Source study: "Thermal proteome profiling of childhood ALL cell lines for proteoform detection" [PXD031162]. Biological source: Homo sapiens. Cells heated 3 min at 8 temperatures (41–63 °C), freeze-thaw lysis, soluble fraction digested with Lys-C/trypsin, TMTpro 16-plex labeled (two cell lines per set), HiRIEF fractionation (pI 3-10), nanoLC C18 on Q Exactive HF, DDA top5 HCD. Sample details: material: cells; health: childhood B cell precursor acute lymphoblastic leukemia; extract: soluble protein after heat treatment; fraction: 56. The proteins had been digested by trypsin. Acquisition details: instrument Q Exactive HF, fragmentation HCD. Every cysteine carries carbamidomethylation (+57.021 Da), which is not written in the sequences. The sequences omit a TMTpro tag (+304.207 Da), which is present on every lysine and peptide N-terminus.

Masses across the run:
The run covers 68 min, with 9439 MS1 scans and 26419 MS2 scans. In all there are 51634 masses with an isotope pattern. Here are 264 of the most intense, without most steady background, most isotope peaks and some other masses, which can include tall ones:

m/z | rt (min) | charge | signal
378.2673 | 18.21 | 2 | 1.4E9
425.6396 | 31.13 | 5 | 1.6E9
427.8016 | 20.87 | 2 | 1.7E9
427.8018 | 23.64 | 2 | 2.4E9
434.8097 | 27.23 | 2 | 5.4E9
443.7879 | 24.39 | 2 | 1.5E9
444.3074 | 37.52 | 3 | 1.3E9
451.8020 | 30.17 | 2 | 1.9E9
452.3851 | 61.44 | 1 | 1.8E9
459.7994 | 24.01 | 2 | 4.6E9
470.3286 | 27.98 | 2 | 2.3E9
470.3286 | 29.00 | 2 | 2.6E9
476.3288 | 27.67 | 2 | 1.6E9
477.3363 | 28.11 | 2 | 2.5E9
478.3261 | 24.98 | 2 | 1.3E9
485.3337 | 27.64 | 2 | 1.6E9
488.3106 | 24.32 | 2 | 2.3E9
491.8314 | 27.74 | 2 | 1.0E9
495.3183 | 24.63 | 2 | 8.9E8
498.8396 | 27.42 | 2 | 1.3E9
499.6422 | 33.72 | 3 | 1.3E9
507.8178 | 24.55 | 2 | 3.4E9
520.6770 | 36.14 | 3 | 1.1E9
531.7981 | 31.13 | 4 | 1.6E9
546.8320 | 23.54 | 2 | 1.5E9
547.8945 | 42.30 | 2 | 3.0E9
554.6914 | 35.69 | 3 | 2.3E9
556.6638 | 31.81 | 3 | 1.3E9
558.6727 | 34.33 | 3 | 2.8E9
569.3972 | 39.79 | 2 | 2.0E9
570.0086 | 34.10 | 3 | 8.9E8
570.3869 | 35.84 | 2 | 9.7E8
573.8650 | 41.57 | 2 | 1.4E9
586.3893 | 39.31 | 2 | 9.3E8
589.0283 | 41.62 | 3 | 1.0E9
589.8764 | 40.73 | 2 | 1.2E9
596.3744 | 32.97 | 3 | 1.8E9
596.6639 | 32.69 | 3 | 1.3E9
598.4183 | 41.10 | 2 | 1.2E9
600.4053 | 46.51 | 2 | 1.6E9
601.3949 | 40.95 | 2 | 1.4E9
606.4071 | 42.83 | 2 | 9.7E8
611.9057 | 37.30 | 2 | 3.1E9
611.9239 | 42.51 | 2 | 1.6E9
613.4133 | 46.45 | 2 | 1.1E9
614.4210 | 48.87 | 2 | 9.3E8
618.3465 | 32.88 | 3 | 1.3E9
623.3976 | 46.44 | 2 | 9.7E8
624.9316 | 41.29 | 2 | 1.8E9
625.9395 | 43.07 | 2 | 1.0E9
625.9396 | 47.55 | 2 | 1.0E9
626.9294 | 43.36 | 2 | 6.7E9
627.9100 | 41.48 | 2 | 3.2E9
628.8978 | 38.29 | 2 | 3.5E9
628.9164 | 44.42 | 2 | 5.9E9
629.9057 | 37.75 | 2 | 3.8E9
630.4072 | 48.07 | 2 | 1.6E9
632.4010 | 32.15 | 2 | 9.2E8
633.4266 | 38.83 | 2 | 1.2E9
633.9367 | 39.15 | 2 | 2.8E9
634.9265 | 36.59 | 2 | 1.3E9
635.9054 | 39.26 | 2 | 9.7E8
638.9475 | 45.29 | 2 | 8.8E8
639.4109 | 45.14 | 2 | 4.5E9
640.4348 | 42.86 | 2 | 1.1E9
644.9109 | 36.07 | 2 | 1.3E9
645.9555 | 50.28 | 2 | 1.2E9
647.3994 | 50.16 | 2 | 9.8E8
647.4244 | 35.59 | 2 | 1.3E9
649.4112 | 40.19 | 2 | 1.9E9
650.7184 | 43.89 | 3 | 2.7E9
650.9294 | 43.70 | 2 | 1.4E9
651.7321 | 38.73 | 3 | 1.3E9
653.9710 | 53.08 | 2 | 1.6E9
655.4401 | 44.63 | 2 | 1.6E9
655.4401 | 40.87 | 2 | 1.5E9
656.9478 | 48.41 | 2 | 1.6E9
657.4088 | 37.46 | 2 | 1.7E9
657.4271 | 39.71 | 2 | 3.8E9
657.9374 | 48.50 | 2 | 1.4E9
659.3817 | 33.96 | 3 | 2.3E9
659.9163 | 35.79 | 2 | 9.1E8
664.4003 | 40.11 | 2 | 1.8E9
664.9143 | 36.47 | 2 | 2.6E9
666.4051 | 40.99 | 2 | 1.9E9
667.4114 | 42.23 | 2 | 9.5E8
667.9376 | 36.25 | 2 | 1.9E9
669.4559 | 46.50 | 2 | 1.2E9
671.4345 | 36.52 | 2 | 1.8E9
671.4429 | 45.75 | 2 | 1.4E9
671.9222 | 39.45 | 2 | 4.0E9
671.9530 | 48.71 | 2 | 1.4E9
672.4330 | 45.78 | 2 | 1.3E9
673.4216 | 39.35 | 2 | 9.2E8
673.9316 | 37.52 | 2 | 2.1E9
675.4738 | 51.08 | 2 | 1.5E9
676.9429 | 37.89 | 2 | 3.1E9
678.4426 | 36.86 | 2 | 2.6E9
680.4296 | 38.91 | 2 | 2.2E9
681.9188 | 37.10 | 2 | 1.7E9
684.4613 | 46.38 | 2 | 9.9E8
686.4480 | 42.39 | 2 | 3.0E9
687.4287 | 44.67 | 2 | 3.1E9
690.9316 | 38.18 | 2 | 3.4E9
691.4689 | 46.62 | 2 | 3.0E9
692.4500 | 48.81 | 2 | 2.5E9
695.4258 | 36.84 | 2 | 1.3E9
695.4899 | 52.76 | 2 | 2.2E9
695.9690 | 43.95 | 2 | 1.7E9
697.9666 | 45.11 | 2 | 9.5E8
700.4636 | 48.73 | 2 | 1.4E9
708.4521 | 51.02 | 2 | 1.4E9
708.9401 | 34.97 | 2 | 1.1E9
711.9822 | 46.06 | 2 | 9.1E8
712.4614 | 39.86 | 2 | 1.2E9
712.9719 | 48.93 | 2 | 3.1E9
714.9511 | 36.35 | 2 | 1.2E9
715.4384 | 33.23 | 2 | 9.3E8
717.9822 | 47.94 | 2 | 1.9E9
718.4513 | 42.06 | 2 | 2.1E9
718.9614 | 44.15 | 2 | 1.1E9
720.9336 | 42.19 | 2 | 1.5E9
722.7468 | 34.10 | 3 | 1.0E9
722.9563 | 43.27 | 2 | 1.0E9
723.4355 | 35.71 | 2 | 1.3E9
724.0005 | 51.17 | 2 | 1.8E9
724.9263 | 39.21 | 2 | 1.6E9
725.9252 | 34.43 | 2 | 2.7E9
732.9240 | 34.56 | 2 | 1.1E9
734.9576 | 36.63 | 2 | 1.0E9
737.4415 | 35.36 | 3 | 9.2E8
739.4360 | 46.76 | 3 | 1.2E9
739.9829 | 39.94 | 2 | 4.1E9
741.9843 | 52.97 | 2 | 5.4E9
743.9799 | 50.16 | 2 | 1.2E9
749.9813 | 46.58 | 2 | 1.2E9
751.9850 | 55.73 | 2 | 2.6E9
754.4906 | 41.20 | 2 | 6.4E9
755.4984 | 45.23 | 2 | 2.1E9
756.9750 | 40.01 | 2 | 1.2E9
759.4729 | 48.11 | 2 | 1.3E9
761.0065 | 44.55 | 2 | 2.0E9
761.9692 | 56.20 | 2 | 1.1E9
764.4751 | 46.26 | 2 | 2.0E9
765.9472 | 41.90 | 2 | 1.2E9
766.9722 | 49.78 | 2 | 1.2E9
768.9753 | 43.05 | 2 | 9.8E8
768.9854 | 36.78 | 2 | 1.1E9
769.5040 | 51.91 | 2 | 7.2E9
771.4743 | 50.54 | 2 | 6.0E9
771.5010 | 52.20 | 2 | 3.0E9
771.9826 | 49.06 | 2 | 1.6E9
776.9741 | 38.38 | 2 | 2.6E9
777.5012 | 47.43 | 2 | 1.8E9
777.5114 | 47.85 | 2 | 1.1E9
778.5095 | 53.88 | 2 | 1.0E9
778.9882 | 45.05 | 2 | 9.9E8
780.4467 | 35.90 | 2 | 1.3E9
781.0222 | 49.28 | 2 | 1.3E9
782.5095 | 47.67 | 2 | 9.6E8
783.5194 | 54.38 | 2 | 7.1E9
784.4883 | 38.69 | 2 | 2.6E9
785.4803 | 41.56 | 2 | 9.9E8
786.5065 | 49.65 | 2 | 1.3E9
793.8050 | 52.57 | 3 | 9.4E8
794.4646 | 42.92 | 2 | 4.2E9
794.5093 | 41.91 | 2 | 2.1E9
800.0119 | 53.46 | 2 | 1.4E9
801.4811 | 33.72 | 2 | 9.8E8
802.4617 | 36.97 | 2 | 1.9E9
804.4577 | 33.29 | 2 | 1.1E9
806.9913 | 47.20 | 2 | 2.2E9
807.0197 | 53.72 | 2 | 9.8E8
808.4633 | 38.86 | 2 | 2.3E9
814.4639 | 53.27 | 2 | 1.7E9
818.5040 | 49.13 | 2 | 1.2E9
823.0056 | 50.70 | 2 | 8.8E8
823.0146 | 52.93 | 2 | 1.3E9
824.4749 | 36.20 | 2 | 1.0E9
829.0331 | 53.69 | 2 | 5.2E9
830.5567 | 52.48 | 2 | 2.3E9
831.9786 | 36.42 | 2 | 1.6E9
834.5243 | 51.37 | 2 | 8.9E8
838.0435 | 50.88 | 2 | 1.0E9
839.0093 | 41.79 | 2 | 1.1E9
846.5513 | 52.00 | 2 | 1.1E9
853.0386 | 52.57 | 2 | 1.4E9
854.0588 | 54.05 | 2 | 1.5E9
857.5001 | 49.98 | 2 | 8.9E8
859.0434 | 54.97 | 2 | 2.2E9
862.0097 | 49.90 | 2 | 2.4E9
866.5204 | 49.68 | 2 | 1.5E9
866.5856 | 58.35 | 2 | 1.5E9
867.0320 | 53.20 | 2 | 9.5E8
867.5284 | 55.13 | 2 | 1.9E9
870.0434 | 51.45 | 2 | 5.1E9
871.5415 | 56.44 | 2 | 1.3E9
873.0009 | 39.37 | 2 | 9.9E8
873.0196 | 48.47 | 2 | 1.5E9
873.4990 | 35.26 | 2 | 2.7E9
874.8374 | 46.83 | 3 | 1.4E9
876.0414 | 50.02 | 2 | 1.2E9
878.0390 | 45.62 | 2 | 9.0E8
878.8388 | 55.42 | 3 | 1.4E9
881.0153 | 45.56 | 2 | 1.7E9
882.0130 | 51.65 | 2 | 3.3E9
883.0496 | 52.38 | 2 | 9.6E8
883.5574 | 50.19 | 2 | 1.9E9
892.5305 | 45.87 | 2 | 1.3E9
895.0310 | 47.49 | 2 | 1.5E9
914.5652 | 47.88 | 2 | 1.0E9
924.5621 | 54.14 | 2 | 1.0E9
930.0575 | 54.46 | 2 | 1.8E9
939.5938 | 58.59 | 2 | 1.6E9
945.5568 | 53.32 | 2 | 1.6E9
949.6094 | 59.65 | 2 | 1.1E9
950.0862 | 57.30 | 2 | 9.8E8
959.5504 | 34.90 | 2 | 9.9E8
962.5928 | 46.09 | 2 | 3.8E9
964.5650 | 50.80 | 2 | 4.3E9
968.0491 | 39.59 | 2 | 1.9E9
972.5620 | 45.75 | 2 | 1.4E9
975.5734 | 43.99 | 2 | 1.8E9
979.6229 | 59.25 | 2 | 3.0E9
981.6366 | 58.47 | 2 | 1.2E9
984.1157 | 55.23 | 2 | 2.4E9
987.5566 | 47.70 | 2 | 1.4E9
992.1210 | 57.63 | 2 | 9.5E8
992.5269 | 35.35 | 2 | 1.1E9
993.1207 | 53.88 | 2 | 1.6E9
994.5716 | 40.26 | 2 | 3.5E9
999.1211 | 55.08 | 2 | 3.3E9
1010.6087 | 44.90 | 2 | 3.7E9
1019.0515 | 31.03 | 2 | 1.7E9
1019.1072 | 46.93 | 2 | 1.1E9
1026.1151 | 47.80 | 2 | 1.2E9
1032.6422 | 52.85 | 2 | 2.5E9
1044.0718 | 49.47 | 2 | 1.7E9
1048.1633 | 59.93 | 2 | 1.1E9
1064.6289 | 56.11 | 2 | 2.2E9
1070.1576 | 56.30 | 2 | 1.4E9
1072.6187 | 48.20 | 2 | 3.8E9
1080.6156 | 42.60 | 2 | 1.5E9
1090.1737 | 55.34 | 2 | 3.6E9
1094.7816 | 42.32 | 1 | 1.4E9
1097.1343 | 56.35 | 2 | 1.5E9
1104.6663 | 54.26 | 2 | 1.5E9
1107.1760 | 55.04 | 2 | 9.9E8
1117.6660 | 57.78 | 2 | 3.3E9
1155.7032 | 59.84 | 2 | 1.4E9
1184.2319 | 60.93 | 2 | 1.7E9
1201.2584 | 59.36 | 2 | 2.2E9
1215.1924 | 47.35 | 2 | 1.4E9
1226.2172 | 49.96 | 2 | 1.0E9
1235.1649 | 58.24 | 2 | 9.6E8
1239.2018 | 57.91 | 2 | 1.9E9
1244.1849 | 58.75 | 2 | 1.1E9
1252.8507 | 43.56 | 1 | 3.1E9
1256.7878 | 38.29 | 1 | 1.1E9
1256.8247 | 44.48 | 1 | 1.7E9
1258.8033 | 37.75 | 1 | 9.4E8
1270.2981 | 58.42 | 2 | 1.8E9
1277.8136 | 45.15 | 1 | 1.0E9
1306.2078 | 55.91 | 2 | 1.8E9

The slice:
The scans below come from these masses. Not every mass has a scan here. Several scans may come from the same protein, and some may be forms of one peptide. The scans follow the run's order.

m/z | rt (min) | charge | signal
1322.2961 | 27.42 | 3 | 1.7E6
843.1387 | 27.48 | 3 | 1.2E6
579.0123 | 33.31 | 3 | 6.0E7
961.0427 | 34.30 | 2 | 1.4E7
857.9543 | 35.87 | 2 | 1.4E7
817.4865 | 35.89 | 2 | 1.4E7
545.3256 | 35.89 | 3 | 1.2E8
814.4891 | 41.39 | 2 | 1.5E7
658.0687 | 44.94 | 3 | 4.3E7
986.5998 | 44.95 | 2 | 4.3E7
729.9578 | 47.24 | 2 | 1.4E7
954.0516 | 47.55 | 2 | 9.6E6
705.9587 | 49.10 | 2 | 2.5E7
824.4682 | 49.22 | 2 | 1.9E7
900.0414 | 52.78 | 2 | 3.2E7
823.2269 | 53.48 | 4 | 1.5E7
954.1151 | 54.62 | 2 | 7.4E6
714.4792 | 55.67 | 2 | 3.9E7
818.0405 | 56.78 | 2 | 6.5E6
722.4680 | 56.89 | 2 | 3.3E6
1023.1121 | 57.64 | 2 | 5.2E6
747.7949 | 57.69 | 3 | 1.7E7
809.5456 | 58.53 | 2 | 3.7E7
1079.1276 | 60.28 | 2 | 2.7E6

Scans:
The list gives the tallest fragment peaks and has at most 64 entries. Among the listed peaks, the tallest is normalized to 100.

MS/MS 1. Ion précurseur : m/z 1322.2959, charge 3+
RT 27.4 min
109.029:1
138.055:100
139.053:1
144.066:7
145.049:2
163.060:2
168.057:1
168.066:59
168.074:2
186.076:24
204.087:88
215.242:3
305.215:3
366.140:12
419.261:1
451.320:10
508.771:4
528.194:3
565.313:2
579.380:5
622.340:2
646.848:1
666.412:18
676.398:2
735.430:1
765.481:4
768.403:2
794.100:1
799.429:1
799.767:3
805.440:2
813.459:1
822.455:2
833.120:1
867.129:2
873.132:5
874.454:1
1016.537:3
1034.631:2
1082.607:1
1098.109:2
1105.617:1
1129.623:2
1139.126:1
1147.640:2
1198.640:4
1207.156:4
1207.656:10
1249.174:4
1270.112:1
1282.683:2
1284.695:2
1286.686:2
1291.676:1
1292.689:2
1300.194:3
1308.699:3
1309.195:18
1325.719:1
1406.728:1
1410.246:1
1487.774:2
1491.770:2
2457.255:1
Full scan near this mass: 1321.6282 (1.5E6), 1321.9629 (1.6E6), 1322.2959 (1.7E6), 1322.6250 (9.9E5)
Putative peptide: NISGHIYNQNVSQK plus an N-glycan near 1753 Da; its composition is open, taking the precursor as the M+2 isotope peak (fairly confident, 90%)
Assignments:
mz,ion
138.055,ox HexNAc fragment
144.066,ox HexNAc fragment
168.066,ox HexNAc-2H2O
186.076,ox HexNAc-H2O
204.087,ox HexNAc
305.215,cleaved tag
366.140,ox HexHexNAc
419.261,b1
451.320,y1
528.194,ox Hex2HexNAc
579.380,y2
666.412,y3
676.398,b4
765.481,y4
813.459,b5
1105.617,Y0^2
1207.156,Y1^2
1207.656,Y1^2 iso1
1284.695,y8
1308.699,Y2^2

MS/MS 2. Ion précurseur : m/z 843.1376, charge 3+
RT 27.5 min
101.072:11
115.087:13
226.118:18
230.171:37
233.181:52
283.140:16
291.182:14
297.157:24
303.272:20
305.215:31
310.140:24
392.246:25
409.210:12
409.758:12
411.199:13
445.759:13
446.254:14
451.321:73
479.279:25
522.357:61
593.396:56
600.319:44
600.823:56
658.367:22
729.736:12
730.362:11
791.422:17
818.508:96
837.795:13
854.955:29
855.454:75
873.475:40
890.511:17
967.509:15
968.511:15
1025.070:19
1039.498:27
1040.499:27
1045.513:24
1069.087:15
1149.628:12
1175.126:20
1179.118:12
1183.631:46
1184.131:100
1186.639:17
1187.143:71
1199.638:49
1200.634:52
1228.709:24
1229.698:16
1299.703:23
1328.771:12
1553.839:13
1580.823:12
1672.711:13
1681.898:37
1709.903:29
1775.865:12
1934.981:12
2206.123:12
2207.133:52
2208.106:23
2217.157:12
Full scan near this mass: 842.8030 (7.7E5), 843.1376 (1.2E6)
Putative peptide: SSPSARPPDVPGQQPQAAK selected as M+1 (fairly confident, 90%)
Assignments:
mz,ion
101.072,imm(Q)
283.140,PGQ internal
297.157,PQA internal
305.215,cleaved tag
310.140,PPD internal
392.246,b1
409.210,PPDV internal
409.758,y5^2
411.199,PGQQ internal
445.759,b6^2
451.321,y1
479.279,b2
522.357,y2
593.396,y3
600.319,b9^2
600.823,b9^2 iso1
818.508,y5
854.955,b14^2
855.454,b14^2 iso1
873.475,b6-NH3
890.511,b6
967.509,b16^2
1199.638,b9
1200.634,b9 iso1
1228.709,y9
1580.823,b13

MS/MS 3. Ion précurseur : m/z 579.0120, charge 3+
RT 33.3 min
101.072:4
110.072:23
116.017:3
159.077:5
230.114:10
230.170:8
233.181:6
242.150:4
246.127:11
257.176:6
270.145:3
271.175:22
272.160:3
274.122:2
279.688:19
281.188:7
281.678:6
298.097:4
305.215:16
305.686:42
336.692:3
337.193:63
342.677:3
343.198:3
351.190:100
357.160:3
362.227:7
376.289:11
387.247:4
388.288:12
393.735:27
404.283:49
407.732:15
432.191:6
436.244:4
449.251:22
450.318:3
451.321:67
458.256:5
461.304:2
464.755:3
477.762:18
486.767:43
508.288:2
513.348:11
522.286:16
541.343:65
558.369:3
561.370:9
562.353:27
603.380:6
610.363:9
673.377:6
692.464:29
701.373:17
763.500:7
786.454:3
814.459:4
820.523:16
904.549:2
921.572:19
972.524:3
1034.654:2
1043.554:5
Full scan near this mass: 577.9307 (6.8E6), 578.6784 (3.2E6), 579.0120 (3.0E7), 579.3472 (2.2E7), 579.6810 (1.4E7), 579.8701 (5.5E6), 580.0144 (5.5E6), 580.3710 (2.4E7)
Putative peptide: VHCITGALQK (confident, 99%)
Assignments:
mz,ion
101.072,imm(Q)
110.072,imm(H)
159.077,TG internal
230.114,TGA internal
242.150,LQ internal
246.127,CI-CO internal
271.175,b2^2
272.160,ITG internal
274.122,CI internal
281.678,y2-NH3^2
298.097,HC internal
305.215,cleaved tag
343.198,ITGA internal
351.190,b3^2
376.289,a1
404.283,b1
407.732,b4^2
432.191,CITG internal
449.251,b5-H2O^2
451.321,y1
458.256,b5^2
477.762,b6-H2O^2
486.767,b6^2
513.348,a2
522.286,b7^2
541.343,b2
561.370,y2-H2O
562.353,y2-NH3
673.377,a3
692.464,y3
701.373,b3
763.500,y4
814.459,b4
820.523,y5
904.549,y6-NH3
921.572,y6
972.524,b6
1034.654,y7

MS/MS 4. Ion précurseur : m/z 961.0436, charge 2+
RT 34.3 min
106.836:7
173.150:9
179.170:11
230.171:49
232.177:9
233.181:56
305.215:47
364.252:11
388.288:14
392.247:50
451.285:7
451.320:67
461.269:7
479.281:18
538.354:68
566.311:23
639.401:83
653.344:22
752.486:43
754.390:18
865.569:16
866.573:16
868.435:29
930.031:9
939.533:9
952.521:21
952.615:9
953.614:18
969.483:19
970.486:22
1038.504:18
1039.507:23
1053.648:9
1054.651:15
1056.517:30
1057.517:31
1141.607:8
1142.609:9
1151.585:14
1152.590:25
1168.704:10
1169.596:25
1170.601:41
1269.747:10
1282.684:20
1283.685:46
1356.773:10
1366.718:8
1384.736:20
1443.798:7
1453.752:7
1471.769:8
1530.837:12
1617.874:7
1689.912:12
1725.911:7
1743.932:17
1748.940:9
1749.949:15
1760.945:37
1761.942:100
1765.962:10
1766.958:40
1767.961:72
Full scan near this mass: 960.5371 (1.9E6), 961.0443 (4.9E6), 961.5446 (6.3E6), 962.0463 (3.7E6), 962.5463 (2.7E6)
Putative peptide: SSSSTNTSLLTSK (confident, 99%)
Assignments:
mz,ion
305.215,cleaved tag
364.252,a1
392.247,b1
451.285,a2
451.320,y1
461.269,b2-H2O
479.281,b2
538.354,y2
566.311,b3
639.401,y3
653.344,b4
752.486,y4
754.390,b5
865.569,y5
866.573,y5 iso1
868.435,b6
952.521,precursor-NH3^2
969.483,b7
970.486,b7 iso1
1038.504,b8-H2O
1039.507,b8-H2O iso1
1053.648,y7
1056.517,b8
1057.517,b8 iso1
1141.607,a9
1142.609,a9 iso1
1151.585,b9-H2O
1169.596,b9
1282.684,b10

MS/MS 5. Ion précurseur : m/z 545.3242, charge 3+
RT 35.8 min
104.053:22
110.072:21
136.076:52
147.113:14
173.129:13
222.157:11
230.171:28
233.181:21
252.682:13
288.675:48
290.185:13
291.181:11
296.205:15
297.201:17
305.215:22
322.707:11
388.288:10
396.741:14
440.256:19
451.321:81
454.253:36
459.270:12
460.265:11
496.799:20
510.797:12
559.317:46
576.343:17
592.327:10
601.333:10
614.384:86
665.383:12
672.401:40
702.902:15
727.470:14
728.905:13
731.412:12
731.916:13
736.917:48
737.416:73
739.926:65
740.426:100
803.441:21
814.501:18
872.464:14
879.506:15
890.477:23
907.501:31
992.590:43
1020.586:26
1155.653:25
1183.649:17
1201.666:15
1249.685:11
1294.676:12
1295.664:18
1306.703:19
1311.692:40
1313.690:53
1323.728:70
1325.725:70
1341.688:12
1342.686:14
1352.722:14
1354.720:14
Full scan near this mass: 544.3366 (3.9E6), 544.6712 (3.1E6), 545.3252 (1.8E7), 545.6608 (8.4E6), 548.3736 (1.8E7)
Putative peptide: RDIMSIYK (confident, 99%)
Assignments:
mz,ion
104.053,imm(M)
136.076,imm(Y)
288.675,b2^2
305.215,cleaved tag
451.321,y1
454.253,b5^2
510.797,b6^2
559.317,b2-NH3
576.343,b2
592.327,b7^2
614.384,y2
672.401,b3-NH3
727.470,y3
803.441,b4-NH3
814.501,y4
879.506,a5
890.477,b5-NH3
907.501,b5
992.590,a6
1020.586,b6
1155.653,y7-H2O
1183.649,b7

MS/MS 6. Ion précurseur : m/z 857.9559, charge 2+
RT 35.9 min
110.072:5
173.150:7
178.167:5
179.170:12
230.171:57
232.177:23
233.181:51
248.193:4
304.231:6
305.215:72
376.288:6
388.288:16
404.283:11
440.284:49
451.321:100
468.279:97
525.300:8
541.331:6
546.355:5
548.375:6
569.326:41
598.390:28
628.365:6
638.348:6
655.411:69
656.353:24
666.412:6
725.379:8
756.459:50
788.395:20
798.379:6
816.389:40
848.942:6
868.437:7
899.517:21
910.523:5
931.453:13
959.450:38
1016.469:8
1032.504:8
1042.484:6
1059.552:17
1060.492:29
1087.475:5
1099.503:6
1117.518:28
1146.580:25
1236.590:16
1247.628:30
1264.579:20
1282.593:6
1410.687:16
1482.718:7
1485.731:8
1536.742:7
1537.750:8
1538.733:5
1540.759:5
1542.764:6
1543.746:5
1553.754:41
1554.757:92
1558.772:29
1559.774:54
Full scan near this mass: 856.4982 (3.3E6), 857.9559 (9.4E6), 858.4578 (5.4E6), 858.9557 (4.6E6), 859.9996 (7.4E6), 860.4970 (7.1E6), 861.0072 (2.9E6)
Putative peptide: YTSCE[Methyl]TGFK (fairly confident, 90%)
Assignments:
mz,ion
305.215,cleaved tag
440.284,a1
451.321,y1
468.279,b1
541.331,a2
569.326,b2
598.390,y2
628.365,a3
638.348,b3-H2O
655.411,y3
656.353,b3
756.459,y4
788.395,a4
798.379,b4-H2O
816.389,b4
848.942,precursor-H2O^2
899.517,y5
931.453,a5
959.450,b5
1032.504,a6
1042.484,b6-H2O
1059.552,y6
1060.492,b6
1099.503,b7-H2O
1117.518,b7
1146.580,y7
1236.590,a8
1247.628,y8
1264.579,b8

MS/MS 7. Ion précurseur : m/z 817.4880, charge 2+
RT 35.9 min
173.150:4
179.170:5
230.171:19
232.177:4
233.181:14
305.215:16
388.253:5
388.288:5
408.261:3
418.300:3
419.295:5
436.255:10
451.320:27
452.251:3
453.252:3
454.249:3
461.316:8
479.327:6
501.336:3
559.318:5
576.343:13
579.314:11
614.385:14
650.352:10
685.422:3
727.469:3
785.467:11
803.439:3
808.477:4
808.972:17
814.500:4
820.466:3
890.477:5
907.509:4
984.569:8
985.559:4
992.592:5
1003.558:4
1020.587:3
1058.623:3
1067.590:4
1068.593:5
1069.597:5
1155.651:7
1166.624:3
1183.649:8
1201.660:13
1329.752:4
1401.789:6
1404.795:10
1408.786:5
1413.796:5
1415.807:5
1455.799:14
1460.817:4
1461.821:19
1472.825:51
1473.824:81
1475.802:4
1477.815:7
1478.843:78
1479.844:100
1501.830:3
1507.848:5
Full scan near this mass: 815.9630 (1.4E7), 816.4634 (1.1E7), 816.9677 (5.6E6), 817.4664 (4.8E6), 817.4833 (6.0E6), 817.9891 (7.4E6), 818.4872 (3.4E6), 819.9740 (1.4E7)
Same neutral mass as scan 5, at another charge and at about the same time. Shared peaks include scan 5's b5, b5^2, b6, b7, y1, y2, y3 and y4.
Putative peptide: RDIMSIYK (confident, 99%)
Assignments:
mz,ion
305.215,cleaved tag
451.320,y1
454.249,b5^2
461.316,b1
559.318,b2-NH3
576.343,b2
614.385,y2
727.469,y3
803.439,b4-NH3
808.477,precursor-H2O^2
808.972,precursor-NH3^2
814.500,y4
820.466,b4
890.477,b5-NH3
907.509,b5
992.592,a6
1003.558,b6-NH3
1020.587,b6
1058.623,y6
1155.651,y7-H2O
1166.624,b7-NH3
1183.649,b7

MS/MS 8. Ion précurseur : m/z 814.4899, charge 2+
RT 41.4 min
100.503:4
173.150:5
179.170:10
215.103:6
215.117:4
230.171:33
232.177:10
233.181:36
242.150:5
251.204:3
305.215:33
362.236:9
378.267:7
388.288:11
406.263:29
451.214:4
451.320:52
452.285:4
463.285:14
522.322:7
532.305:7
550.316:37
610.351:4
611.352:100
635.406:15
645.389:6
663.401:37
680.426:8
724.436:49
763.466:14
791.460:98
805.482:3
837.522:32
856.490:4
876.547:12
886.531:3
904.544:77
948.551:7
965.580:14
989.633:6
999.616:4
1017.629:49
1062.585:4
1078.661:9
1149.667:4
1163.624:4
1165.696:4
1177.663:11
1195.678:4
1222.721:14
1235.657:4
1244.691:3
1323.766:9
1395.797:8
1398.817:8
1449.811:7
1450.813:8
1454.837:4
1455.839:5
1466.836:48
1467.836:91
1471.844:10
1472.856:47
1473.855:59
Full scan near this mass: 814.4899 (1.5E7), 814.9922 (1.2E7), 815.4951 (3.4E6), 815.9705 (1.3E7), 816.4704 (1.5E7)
Putative peptide: TGSLQLICK (confident, 99%)
Assignments:
mz,ion
242.150,LQ internal
305.215,cleaved tag
378.267,a1
406.263,b1
451.320,y1
463.285,b2
522.322,a3
532.305,b3-H2O
550.316,b3
611.352,y2
635.406,a4
645.389,b4-H2O
663.401,b4
724.436,y3
763.466,a5
791.460,b5
805.482,precursor-H2O^2
837.522,y4
876.547,a6
886.531,b6-H2O
904.544,b6
948.551,y5-NH3
965.580,y5
989.633,a7
999.616,b7-H2O
1017.629,b7
1078.661,y6
1149.667,a8
1165.696,y7
1177.663,b8
1222.721,y8

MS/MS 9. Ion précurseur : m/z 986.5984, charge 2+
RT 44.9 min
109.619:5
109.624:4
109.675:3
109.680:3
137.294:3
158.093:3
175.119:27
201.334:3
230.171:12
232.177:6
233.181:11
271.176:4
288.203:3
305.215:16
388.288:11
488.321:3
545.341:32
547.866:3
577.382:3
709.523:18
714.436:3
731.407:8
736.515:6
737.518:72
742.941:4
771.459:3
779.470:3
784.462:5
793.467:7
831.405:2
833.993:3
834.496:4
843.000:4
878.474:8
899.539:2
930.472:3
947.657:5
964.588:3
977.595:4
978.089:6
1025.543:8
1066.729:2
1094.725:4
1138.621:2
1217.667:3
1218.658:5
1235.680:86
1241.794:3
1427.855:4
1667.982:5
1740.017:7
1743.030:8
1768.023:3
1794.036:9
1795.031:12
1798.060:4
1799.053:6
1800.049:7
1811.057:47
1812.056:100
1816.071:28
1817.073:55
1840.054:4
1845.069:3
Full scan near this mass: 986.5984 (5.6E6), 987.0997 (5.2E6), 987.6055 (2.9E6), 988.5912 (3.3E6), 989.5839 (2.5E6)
Putative peptide: KPLFFGEGTVLR (confident, 99%)
Assignments:
mz,ion
158.093,y1-NH3
175.119,y1
271.176,y2-NH3
288.203,y2
305.215,cleaved tag
488.321,y4
545.341,y5
709.523,a1
714.436,b7^2
731.407,y7
737.518,b1
742.941,b8^2
784.462,b9-H2O^2
793.467,b9^2
833.993,b10-H2O^2
834.496,b10-NH3^2
843.000,b10^2
878.474,y8
899.539,b11^2
947.657,b3
977.595,precursor-H2O^2
978.089,precursor-NH3^2
1025.543,y9
1066.729,a4
1094.725,b4
1138.621,y10
1217.667,y11-H2O
1218.658,y11-NH3
1235.680,y11
1241.794,b5
1427.855,b7
1667.982,b10-NH3

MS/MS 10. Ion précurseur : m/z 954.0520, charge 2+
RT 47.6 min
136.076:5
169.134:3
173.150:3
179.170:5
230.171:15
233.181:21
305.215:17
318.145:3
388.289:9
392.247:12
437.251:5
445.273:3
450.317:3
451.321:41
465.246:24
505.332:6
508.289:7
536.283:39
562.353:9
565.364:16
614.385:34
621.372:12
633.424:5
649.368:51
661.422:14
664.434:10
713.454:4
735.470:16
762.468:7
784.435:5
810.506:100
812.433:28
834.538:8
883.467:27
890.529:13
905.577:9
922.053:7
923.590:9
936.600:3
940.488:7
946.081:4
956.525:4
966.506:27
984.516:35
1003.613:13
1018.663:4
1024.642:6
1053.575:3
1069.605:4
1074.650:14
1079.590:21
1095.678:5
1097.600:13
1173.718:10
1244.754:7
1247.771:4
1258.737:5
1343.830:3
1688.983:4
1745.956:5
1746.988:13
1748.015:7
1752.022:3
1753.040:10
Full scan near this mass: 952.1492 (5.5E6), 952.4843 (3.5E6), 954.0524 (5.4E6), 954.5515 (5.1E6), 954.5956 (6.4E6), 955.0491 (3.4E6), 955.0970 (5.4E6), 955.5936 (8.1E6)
Putative peptide: CAIYATIPVYK (confident, 99%)
Assignments:
mz,ion
136.076,imm(Y)
305.215,cleaved tag
437.251,a1
451.321,y1
465.246,b1
508.289,a2
536.283,b2
614.385,y2
621.372,a3
649.368,b3
713.454,y3
784.435,a4
810.506,y4
812.433,b4
883.467,b5
923.590,y5
956.525,a6
966.506,b6-H2O
984.516,b6
1024.642,y6
1069.605,a7
1079.590,b7-H2O
1095.678,y7
1097.600,b7
1258.737,y8

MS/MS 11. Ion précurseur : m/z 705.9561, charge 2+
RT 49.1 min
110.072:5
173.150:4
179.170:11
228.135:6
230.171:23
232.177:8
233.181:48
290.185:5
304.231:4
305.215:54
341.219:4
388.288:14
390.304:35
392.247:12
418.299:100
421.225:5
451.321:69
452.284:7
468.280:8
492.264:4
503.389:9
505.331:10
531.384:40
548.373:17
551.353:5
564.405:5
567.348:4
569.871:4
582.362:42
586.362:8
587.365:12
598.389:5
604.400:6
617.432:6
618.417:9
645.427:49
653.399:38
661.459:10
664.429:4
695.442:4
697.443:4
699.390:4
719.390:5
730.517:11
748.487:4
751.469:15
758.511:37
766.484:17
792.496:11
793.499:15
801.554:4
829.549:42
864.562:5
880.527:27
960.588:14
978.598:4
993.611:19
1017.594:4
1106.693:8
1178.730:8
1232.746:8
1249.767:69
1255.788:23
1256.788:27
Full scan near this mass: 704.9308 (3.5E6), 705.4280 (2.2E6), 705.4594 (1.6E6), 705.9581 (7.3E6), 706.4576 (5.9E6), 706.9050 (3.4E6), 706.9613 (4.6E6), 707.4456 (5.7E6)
Putative peptide: LINLAMK (confident, 99%)
Assignments:
mz,ion
228.135,IN internal
305.215,cleaved tag
341.219,INL internal
390.304,a1
418.299,b1
451.321,y1
503.389,a2
531.384,b2
582.362,y2
617.432,a3
645.427,b3
653.399,y3
697.443,precursor-NH3^2
730.517,a4
758.511,b4
766.484,y4
801.554,a5
829.549,b5
880.527,y5
960.588,b6
993.611,y6

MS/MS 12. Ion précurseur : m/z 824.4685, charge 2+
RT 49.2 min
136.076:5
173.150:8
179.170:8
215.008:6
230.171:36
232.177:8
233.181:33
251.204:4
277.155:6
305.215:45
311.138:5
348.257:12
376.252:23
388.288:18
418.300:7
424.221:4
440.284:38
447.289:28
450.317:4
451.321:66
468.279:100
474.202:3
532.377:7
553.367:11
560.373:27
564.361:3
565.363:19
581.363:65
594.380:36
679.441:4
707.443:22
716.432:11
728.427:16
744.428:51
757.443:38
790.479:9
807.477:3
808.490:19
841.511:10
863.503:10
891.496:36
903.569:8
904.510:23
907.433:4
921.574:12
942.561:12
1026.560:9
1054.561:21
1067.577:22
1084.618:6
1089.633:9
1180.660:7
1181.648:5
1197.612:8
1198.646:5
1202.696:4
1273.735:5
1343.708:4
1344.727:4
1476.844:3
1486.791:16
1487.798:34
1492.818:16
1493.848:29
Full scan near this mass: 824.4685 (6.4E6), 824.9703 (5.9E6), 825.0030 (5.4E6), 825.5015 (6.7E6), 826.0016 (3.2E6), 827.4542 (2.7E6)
Putative peptide: YIYFYE[Methyl]K (fairly confident, 90%)
Assignments:
mz,ion
136.076,imm(Y)
277.155,IY internal
305.215,cleaved tag
311.138,YF internal
424.221,IYF internal
440.284,a1
451.321,y1
468.279,b1
474.202,YFY internal
553.367,a2
581.363,b2
594.380,y2
716.432,a3
744.428,b3
757.443,y3
863.503,a4
891.496,b4
904.510,y4
1026.560,a5
1054.561,b5
1067.577,y5
1180.660,y6
1197.612,b6

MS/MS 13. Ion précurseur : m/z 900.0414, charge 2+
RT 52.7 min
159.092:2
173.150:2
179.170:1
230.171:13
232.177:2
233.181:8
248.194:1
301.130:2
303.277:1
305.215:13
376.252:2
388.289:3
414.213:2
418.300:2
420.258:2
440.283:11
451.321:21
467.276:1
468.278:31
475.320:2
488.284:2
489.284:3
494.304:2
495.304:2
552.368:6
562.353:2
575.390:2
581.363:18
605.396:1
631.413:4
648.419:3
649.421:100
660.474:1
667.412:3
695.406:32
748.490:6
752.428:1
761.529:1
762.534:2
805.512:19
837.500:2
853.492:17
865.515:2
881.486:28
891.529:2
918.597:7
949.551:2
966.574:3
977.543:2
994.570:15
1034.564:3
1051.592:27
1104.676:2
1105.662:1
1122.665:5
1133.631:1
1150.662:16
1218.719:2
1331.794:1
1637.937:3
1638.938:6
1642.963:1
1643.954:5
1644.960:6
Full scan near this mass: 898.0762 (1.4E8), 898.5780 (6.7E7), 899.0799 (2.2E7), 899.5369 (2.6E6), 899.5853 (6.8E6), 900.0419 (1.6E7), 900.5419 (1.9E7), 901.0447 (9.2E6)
Putative peptide: YLNWIGVPTK (confident, 99%)
Assignments:
mz,ion
159.092,imm(W)
301.130,NW internal
305.215,cleaved tag
414.213,LNW internal
440.283,a1
451.321,y1
468.278,b1
552.368,y2
581.363,b2
631.413,y3-H2O
649.421,y3
667.412,a3
695.406,b3
748.490,y4
805.512,y5
853.492,a4
881.486,b4
891.529,precursor-NH3^2
918.597,y6
966.574,a5
977.543,b5-NH3
994.570,b5
1034.564,b6-NH3
1051.592,b6
1104.676,y7
1122.665,a7
1133.631,b7-NH3
1150.662,b7
1218.719,y8
1331.794,y9

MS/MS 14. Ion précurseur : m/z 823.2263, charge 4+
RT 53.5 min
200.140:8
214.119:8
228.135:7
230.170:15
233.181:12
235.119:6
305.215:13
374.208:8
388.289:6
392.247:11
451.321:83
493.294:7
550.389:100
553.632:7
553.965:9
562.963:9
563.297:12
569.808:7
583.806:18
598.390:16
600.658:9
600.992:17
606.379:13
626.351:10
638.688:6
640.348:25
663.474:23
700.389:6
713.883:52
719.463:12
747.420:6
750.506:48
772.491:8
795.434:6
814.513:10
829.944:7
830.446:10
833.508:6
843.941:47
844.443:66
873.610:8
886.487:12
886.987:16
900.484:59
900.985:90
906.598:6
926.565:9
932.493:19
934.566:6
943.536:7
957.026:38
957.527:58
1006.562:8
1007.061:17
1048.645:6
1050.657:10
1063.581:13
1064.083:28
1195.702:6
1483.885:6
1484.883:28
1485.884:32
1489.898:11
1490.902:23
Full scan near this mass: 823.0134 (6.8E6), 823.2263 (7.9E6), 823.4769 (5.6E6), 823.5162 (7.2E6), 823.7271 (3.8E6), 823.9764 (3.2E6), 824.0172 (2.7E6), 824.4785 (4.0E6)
Putative peptide: FQTNHPHIFPYLLVNIGSGVSIVK selected as M+1 (confident, 98%)
Assignments:
mz,ion
200.140,NI-CO internal
214.119,VN internal
228.135,NI internal
235.119,HP internal
305.215,cleaved tag
374.208,PYL internal
451.321,y1
550.389,y2
562.963,b11^3
563.297,b11^3 iso1
583.806,b7^2
600.658,b12^3
600.992,b12^3 iso1
640.348,b8^2
663.474,y3
713.883,b9^2
750.506,y4
795.434,b4
843.941,b11^2
844.443,b11^2 iso1
900.484,b12^2
900.985,b12^2 iso1
906.598,y6
932.493,b5
957.026,b13^2
957.527,b13^2 iso1
1006.562,b14^2
1007.061,b14^2 iso1
1050.657,y8
1063.581,b15^2
1064.083,b15^2 iso1

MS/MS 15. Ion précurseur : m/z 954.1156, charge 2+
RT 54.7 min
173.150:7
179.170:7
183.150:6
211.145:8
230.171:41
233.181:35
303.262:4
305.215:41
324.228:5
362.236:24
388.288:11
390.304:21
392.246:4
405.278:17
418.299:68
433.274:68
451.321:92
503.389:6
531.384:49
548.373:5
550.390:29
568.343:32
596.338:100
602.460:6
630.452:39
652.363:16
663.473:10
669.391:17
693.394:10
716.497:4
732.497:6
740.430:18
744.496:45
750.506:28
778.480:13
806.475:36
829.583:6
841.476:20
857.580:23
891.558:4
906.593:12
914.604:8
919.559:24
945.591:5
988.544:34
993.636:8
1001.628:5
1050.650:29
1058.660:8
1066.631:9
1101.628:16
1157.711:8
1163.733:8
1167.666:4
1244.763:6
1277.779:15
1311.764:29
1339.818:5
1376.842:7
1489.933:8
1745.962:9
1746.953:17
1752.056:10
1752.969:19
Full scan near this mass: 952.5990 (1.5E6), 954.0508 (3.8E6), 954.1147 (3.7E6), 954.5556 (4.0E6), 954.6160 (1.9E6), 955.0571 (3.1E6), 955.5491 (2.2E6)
Putative peptide: LLVNIGSGVSIVK (confident, 99%)
Assignments:
mz,ion
305.215,cleaved tag
390.304,a1
418.299,b1
451.321,y1
503.389,a2
531.384,b2
550.390,y2
602.460,a3
630.452,b3
663.473,y3
716.497,a4
732.497,y4-H2O
744.496,b4
750.506,y4
829.583,a5
857.580,b5
906.593,y6
914.604,b6
993.636,y7
1001.628,b7
1050.650,y8
1058.660,b8
1163.733,y9
1244.763,b10
1277.779,y10
1339.818,b11-H2O
1376.842,y11
1489.933,y12

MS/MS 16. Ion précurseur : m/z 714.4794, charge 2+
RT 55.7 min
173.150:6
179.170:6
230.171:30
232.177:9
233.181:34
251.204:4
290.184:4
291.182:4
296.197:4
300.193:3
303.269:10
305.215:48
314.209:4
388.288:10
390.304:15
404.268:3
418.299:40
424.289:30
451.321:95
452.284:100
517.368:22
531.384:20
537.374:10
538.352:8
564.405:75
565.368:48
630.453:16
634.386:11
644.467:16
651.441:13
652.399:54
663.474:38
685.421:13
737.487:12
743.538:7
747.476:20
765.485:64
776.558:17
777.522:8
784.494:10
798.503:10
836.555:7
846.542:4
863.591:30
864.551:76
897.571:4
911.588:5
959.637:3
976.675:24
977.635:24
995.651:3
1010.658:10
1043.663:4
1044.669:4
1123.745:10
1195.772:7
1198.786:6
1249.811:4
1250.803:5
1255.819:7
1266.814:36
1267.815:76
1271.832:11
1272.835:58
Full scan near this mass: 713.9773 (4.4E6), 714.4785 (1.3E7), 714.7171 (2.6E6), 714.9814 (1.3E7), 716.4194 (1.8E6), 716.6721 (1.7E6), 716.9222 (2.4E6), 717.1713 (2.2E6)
Putative peptide: FISLVLK (fairly confident, 90%); FLSIVLK (doubtful, 5%)
The I/L forms fit the peaks equally well.
Assignments under the best match:
mz,ion
296.197,ISL-H2O internal
300.193,SLV internal
305.215,cleaved tag
314.209,ISL internal
424.289,a1
451.321,y1
452.284,b1
537.374,a2
564.405,y2
565.368,b2
634.386,b3-H2O
652.399,b3
663.474,y3
737.487,a4
747.476,b4-H2O
765.485,b4
776.558,y4
836.555,a5
846.542,b5-H2O
863.591,y5
864.551,b5
976.675,y6
977.635,b6

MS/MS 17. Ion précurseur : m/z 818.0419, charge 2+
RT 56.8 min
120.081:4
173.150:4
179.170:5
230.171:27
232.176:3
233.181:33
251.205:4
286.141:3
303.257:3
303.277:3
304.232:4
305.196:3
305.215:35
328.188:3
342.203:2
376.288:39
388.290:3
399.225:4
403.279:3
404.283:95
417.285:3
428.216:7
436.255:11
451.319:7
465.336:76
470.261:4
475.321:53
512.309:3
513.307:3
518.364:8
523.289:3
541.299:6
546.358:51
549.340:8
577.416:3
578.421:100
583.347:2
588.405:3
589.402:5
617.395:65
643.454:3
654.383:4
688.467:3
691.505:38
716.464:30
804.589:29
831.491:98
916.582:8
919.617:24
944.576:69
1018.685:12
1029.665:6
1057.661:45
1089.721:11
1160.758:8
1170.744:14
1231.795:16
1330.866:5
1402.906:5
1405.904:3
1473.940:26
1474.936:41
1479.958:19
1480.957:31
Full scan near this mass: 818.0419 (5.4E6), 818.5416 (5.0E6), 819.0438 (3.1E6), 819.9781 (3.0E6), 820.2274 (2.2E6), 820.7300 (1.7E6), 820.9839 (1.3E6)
Putative peptide: no reliable match

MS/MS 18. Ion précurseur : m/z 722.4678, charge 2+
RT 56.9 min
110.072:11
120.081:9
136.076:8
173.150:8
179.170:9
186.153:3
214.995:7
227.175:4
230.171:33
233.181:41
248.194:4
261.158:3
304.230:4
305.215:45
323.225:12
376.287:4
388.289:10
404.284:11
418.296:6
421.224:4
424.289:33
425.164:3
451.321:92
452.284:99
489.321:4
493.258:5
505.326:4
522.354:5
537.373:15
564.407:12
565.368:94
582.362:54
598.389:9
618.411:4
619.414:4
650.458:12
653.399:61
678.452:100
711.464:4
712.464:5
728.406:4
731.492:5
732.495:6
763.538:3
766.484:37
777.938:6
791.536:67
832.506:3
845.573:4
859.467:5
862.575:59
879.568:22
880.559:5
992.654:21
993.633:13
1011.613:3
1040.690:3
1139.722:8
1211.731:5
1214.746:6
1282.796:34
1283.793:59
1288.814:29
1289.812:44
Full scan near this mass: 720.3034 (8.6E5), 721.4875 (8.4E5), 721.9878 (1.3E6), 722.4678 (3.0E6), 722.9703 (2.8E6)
Putative peptide: FLLLAMK (confident, 99%)
Assignments:
mz,ion
120.081,imm(F)
227.175,LL internal
305.215,cleaved tag
424.289,a1
451.321,y1
452.284,b1
537.373,a2
565.368,b2
582.362,y2
650.458,a3
653.399,y3
678.452,b3
763.538,a4
766.484,y4
791.536,b4
862.575,b5
879.568,y5
992.654,y6

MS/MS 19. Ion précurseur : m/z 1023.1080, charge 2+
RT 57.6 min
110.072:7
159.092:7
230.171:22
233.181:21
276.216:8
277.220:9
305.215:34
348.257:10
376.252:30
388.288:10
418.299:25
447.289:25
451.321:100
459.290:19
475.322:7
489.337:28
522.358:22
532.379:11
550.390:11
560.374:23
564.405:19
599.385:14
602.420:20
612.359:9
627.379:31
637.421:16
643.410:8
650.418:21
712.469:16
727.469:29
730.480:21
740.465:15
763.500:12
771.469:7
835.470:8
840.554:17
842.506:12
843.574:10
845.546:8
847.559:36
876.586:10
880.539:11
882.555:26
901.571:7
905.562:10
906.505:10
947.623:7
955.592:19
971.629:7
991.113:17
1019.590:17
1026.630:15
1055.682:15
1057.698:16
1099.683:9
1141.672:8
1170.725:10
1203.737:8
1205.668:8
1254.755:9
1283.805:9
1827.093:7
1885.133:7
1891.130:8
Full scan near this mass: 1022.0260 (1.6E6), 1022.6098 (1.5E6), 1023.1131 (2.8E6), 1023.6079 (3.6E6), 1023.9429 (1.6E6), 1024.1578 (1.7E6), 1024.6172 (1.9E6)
Putative peptide: AAIM[Oxidation]QALWLYIK (confident, 99%)
Assignments:
mz,ion
159.092,imm(W)
305.215,cleaved tag
348.257,a1
376.252,b1
447.289,b2
451.321,y1
532.379,a3
560.374,b3
564.405,y2
643.410,b4-CH4SO
727.469,y3
771.469,b5-CH4SO
835.470,b5
840.554,y4
842.506,b6-CH4SO
906.505,b6
955.592,b7-CH4SO
991.113,precursor-CH4SO^2
1019.590,b7
1026.630,y5
1141.672,b8-CH4SO
1205.668,b8
1254.755,b9-CH4SO

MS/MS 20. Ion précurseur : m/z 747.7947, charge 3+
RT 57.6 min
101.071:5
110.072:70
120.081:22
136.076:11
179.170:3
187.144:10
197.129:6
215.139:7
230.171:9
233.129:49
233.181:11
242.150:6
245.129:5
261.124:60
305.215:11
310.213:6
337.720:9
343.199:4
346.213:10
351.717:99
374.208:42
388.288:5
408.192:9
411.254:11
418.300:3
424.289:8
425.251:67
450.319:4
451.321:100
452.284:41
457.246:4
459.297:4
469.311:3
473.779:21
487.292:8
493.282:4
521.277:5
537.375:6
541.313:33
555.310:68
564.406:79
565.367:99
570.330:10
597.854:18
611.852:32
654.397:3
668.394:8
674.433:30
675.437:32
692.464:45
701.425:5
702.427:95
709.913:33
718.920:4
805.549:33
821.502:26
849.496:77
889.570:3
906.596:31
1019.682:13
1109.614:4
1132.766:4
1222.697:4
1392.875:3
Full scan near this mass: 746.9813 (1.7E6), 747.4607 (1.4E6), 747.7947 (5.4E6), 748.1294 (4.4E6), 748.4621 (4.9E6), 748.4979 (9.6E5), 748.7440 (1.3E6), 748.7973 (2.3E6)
Putative peptide: FLHFPYLLTLQLK (confident, 99%)
Assignments:
mz,ion
101.071,imm(Q)
110.072,imm(H)
120.081,imm(F)
136.076,imm(Y)
187.144,LT-CO internal
197.129,LT-H2O internal
215.139,LT internal
233.129,PY-CO internal
242.150,LQ internal
245.129,FP internal
261.124,PY internal
305.215,cleaved tag
343.199,TLQ internal
351.717,b3^2
374.208,PYL internal
408.192,FPY internal
424.289,a1
425.251,b4^2
451.321,y1
452.284,b1
473.779,b5^2
487.292,PYLL internal
521.277,FPYL internal
537.375,a2
555.310,b6^2
564.406,y2
565.367,b2
611.852,b7^2
668.394,b8^2
674.433,a3
675.437,y3-NH3
692.464,y3
701.425,PYLLTL internal
702.427,b3
709.913,b9-H2O^2
718.920,b9^2
805.549,y4
821.502,a4
849.496,b4
889.570,y5-NH3
906.596,y5
1019.682,y6
1109.614,b6
1132.766,y7
1222.697,b7
1392.875,y9

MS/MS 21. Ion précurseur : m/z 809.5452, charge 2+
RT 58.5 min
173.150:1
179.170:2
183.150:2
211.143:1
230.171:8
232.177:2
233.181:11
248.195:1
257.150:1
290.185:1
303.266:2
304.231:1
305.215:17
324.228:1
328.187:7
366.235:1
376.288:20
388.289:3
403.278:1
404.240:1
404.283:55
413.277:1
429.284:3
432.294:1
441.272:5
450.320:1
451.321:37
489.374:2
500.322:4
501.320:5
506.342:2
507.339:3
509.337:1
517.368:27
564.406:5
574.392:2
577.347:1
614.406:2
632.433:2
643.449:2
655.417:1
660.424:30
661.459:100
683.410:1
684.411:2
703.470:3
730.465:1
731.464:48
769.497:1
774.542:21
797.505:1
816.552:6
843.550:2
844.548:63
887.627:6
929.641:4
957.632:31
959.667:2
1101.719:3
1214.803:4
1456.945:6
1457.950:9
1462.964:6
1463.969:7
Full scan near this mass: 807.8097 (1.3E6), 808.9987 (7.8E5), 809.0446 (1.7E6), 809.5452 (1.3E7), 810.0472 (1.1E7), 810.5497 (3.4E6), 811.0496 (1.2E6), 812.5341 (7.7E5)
Putative peptide: VLE[Methyl]ALLPLK (fairly confident, 90%)
Assignments:
mz,ion
183.150,LP-CO internal
211.143,LP internal
257.150,LE[Methyl] internal
305.215,cleaved tag
324.228,LLP internal
328.187,LE[Methyl]A internal
376.288,a1
404.283,b1
441.272,LE[Methyl]AL internal
451.321,y1
489.374,a2
517.368,b2
564.406,y2
632.433,a3
643.449,y3-H2O
660.424,b3
661.459,y3
703.470,a4
731.464,b4
774.542,y4
816.552,a5
844.548,b5
887.627,y5
929.641,a6
957.632,b6
1101.719,y7
1214.803,y8

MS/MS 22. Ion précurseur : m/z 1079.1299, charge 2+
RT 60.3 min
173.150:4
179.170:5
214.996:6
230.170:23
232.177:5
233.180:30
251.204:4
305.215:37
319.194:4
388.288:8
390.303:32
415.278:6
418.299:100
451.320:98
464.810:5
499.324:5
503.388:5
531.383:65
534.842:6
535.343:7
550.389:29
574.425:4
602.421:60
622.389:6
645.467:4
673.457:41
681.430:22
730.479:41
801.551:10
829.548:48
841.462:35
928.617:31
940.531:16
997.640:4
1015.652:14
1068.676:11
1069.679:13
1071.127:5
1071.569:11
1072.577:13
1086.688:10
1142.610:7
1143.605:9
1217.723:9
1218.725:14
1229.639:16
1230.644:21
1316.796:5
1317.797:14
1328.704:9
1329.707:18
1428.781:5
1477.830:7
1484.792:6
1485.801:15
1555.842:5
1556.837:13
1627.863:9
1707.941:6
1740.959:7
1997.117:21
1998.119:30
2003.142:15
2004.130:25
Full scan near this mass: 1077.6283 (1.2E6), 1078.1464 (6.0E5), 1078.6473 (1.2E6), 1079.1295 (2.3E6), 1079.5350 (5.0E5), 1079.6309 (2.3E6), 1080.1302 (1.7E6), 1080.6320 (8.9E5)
Putative peptide: LLAAGVVSAMVCMVK (confident, 99%)
Assignments:
mz,ion
305.215,cleaved tag
390.303,a1
418.299,b1
451.320,y1
503.388,a2
531.383,b2
550.389,y2
574.425,a3
602.421,b3
645.467,a4
673.457,b4
681.430,y3
730.479,b5
801.551,a6
829.548,b6
841.462,y4
928.617,b7
940.531,y5
997.640,b8-H2O
1015.652,b8
1068.676,b9-H2O
1069.679,b9-H2O iso1
1071.569,y6
1072.577,y6 iso1
1086.688,b9
1142.610,y7
1143.605,y7 iso1
1217.723,b10
1229.639,y8
1230.644,y8 iso1
1316.796,b11
1328.704,y9
1484.792,y11
1555.842,y12

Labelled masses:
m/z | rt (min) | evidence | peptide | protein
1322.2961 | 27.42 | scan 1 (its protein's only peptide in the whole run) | NISGHIYNQNVSQK with an N-glycan of about 1753 Da, composition not settled, taking the precursor as the M+2 isotope peak | TMEM9 (rests on one peptide)
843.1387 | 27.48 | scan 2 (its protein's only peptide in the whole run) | SSPSARPPDVPGQQPQAAK selected as M+1 | ZFP91 (rests on one peptide)
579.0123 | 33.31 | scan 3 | VHCITGALQK | THADA
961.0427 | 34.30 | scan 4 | SSSSTNTSLLTSK | CDKN2AIP
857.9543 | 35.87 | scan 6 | YTSCE[Methyl]TGFK | NT5C2
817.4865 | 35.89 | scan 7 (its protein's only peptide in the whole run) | RDIMSIYK | UBE2Z (rests on one peptide)
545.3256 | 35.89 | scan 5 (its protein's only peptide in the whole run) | RDIMSIYK | UBE2Z (rests on one peptide)
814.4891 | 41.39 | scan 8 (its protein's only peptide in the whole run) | TGSLQLICK | ZFP91 (rests on one peptide)
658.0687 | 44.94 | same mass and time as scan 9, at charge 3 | KPLFFGEGTVLR | NT5C2
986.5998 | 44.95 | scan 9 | KPLFFGEGTVLR | NT5C2
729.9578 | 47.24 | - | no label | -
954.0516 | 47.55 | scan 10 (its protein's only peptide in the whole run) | CAIYATIPVYK | CPSF2 (rests on one peptide)
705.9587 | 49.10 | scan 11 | LINLAMK | VPS35
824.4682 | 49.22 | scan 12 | YIYFYE[Methyl]K | VPS35
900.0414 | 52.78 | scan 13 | YLNWIGVPTK | PFKFB2 (or a close relative)
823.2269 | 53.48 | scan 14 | FQTNHPHIFPYLLVNIGSGVSIVK selected as M+1 | PANK4
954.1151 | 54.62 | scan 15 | LLVNIGSGVSIVK | PANK4
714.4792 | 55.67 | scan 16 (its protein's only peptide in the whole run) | FISLVLK | PPP6R2 (or a close relative) (rests on one peptide)
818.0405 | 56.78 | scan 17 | no label | -
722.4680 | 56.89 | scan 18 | FLLLAMK | THADA
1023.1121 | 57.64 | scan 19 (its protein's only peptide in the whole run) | AAIM[Oxidation]QALWLYIK | SMARCD2 (rests on one peptide)
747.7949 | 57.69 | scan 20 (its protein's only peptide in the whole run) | FLHFPYLLTLQLK | USP47 (rests on one peptide)
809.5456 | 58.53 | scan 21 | VLE[Methyl]ALLPLK | FASN
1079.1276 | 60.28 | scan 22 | LLAAGVVSAMVCMVK | UNC45A

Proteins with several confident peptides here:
- Scans 2 and 8: 2 peptides of E3 ubiquitin-protein ligase ZFP91 (ZFP91, Q96JP5). These scans cover residues 82-100 and 175-183 of its 570 residues.
- Scans 3 and 18: 2 peptides of tRNA (32-2'-O)-methyltransferase regulator THADA (THADA, Q6YHU6). These scans cover residues 924-933 and 1591-1597 of its 1953 residues.
- Scans 6 and 9: 2 peptides of Cytosolic purine 5'-nucleotidase (NT5C2, P49902). These scans cover residues 178-186 and 292-303 of its 561 residues.
- Scans 11 and 12: 2 peptides of Vacuolar protein sorting-associated protein 35 (VPS35, Q96QK1). These scans cover residues 354-360 and 727-733 of its 796 residues.
- Scans 14 and 15: 2 peptides of 4'-phosphopantetheine phosphatase (PANK4, Q9NVE7). These scans cover residues 179-202 of its 773 residues.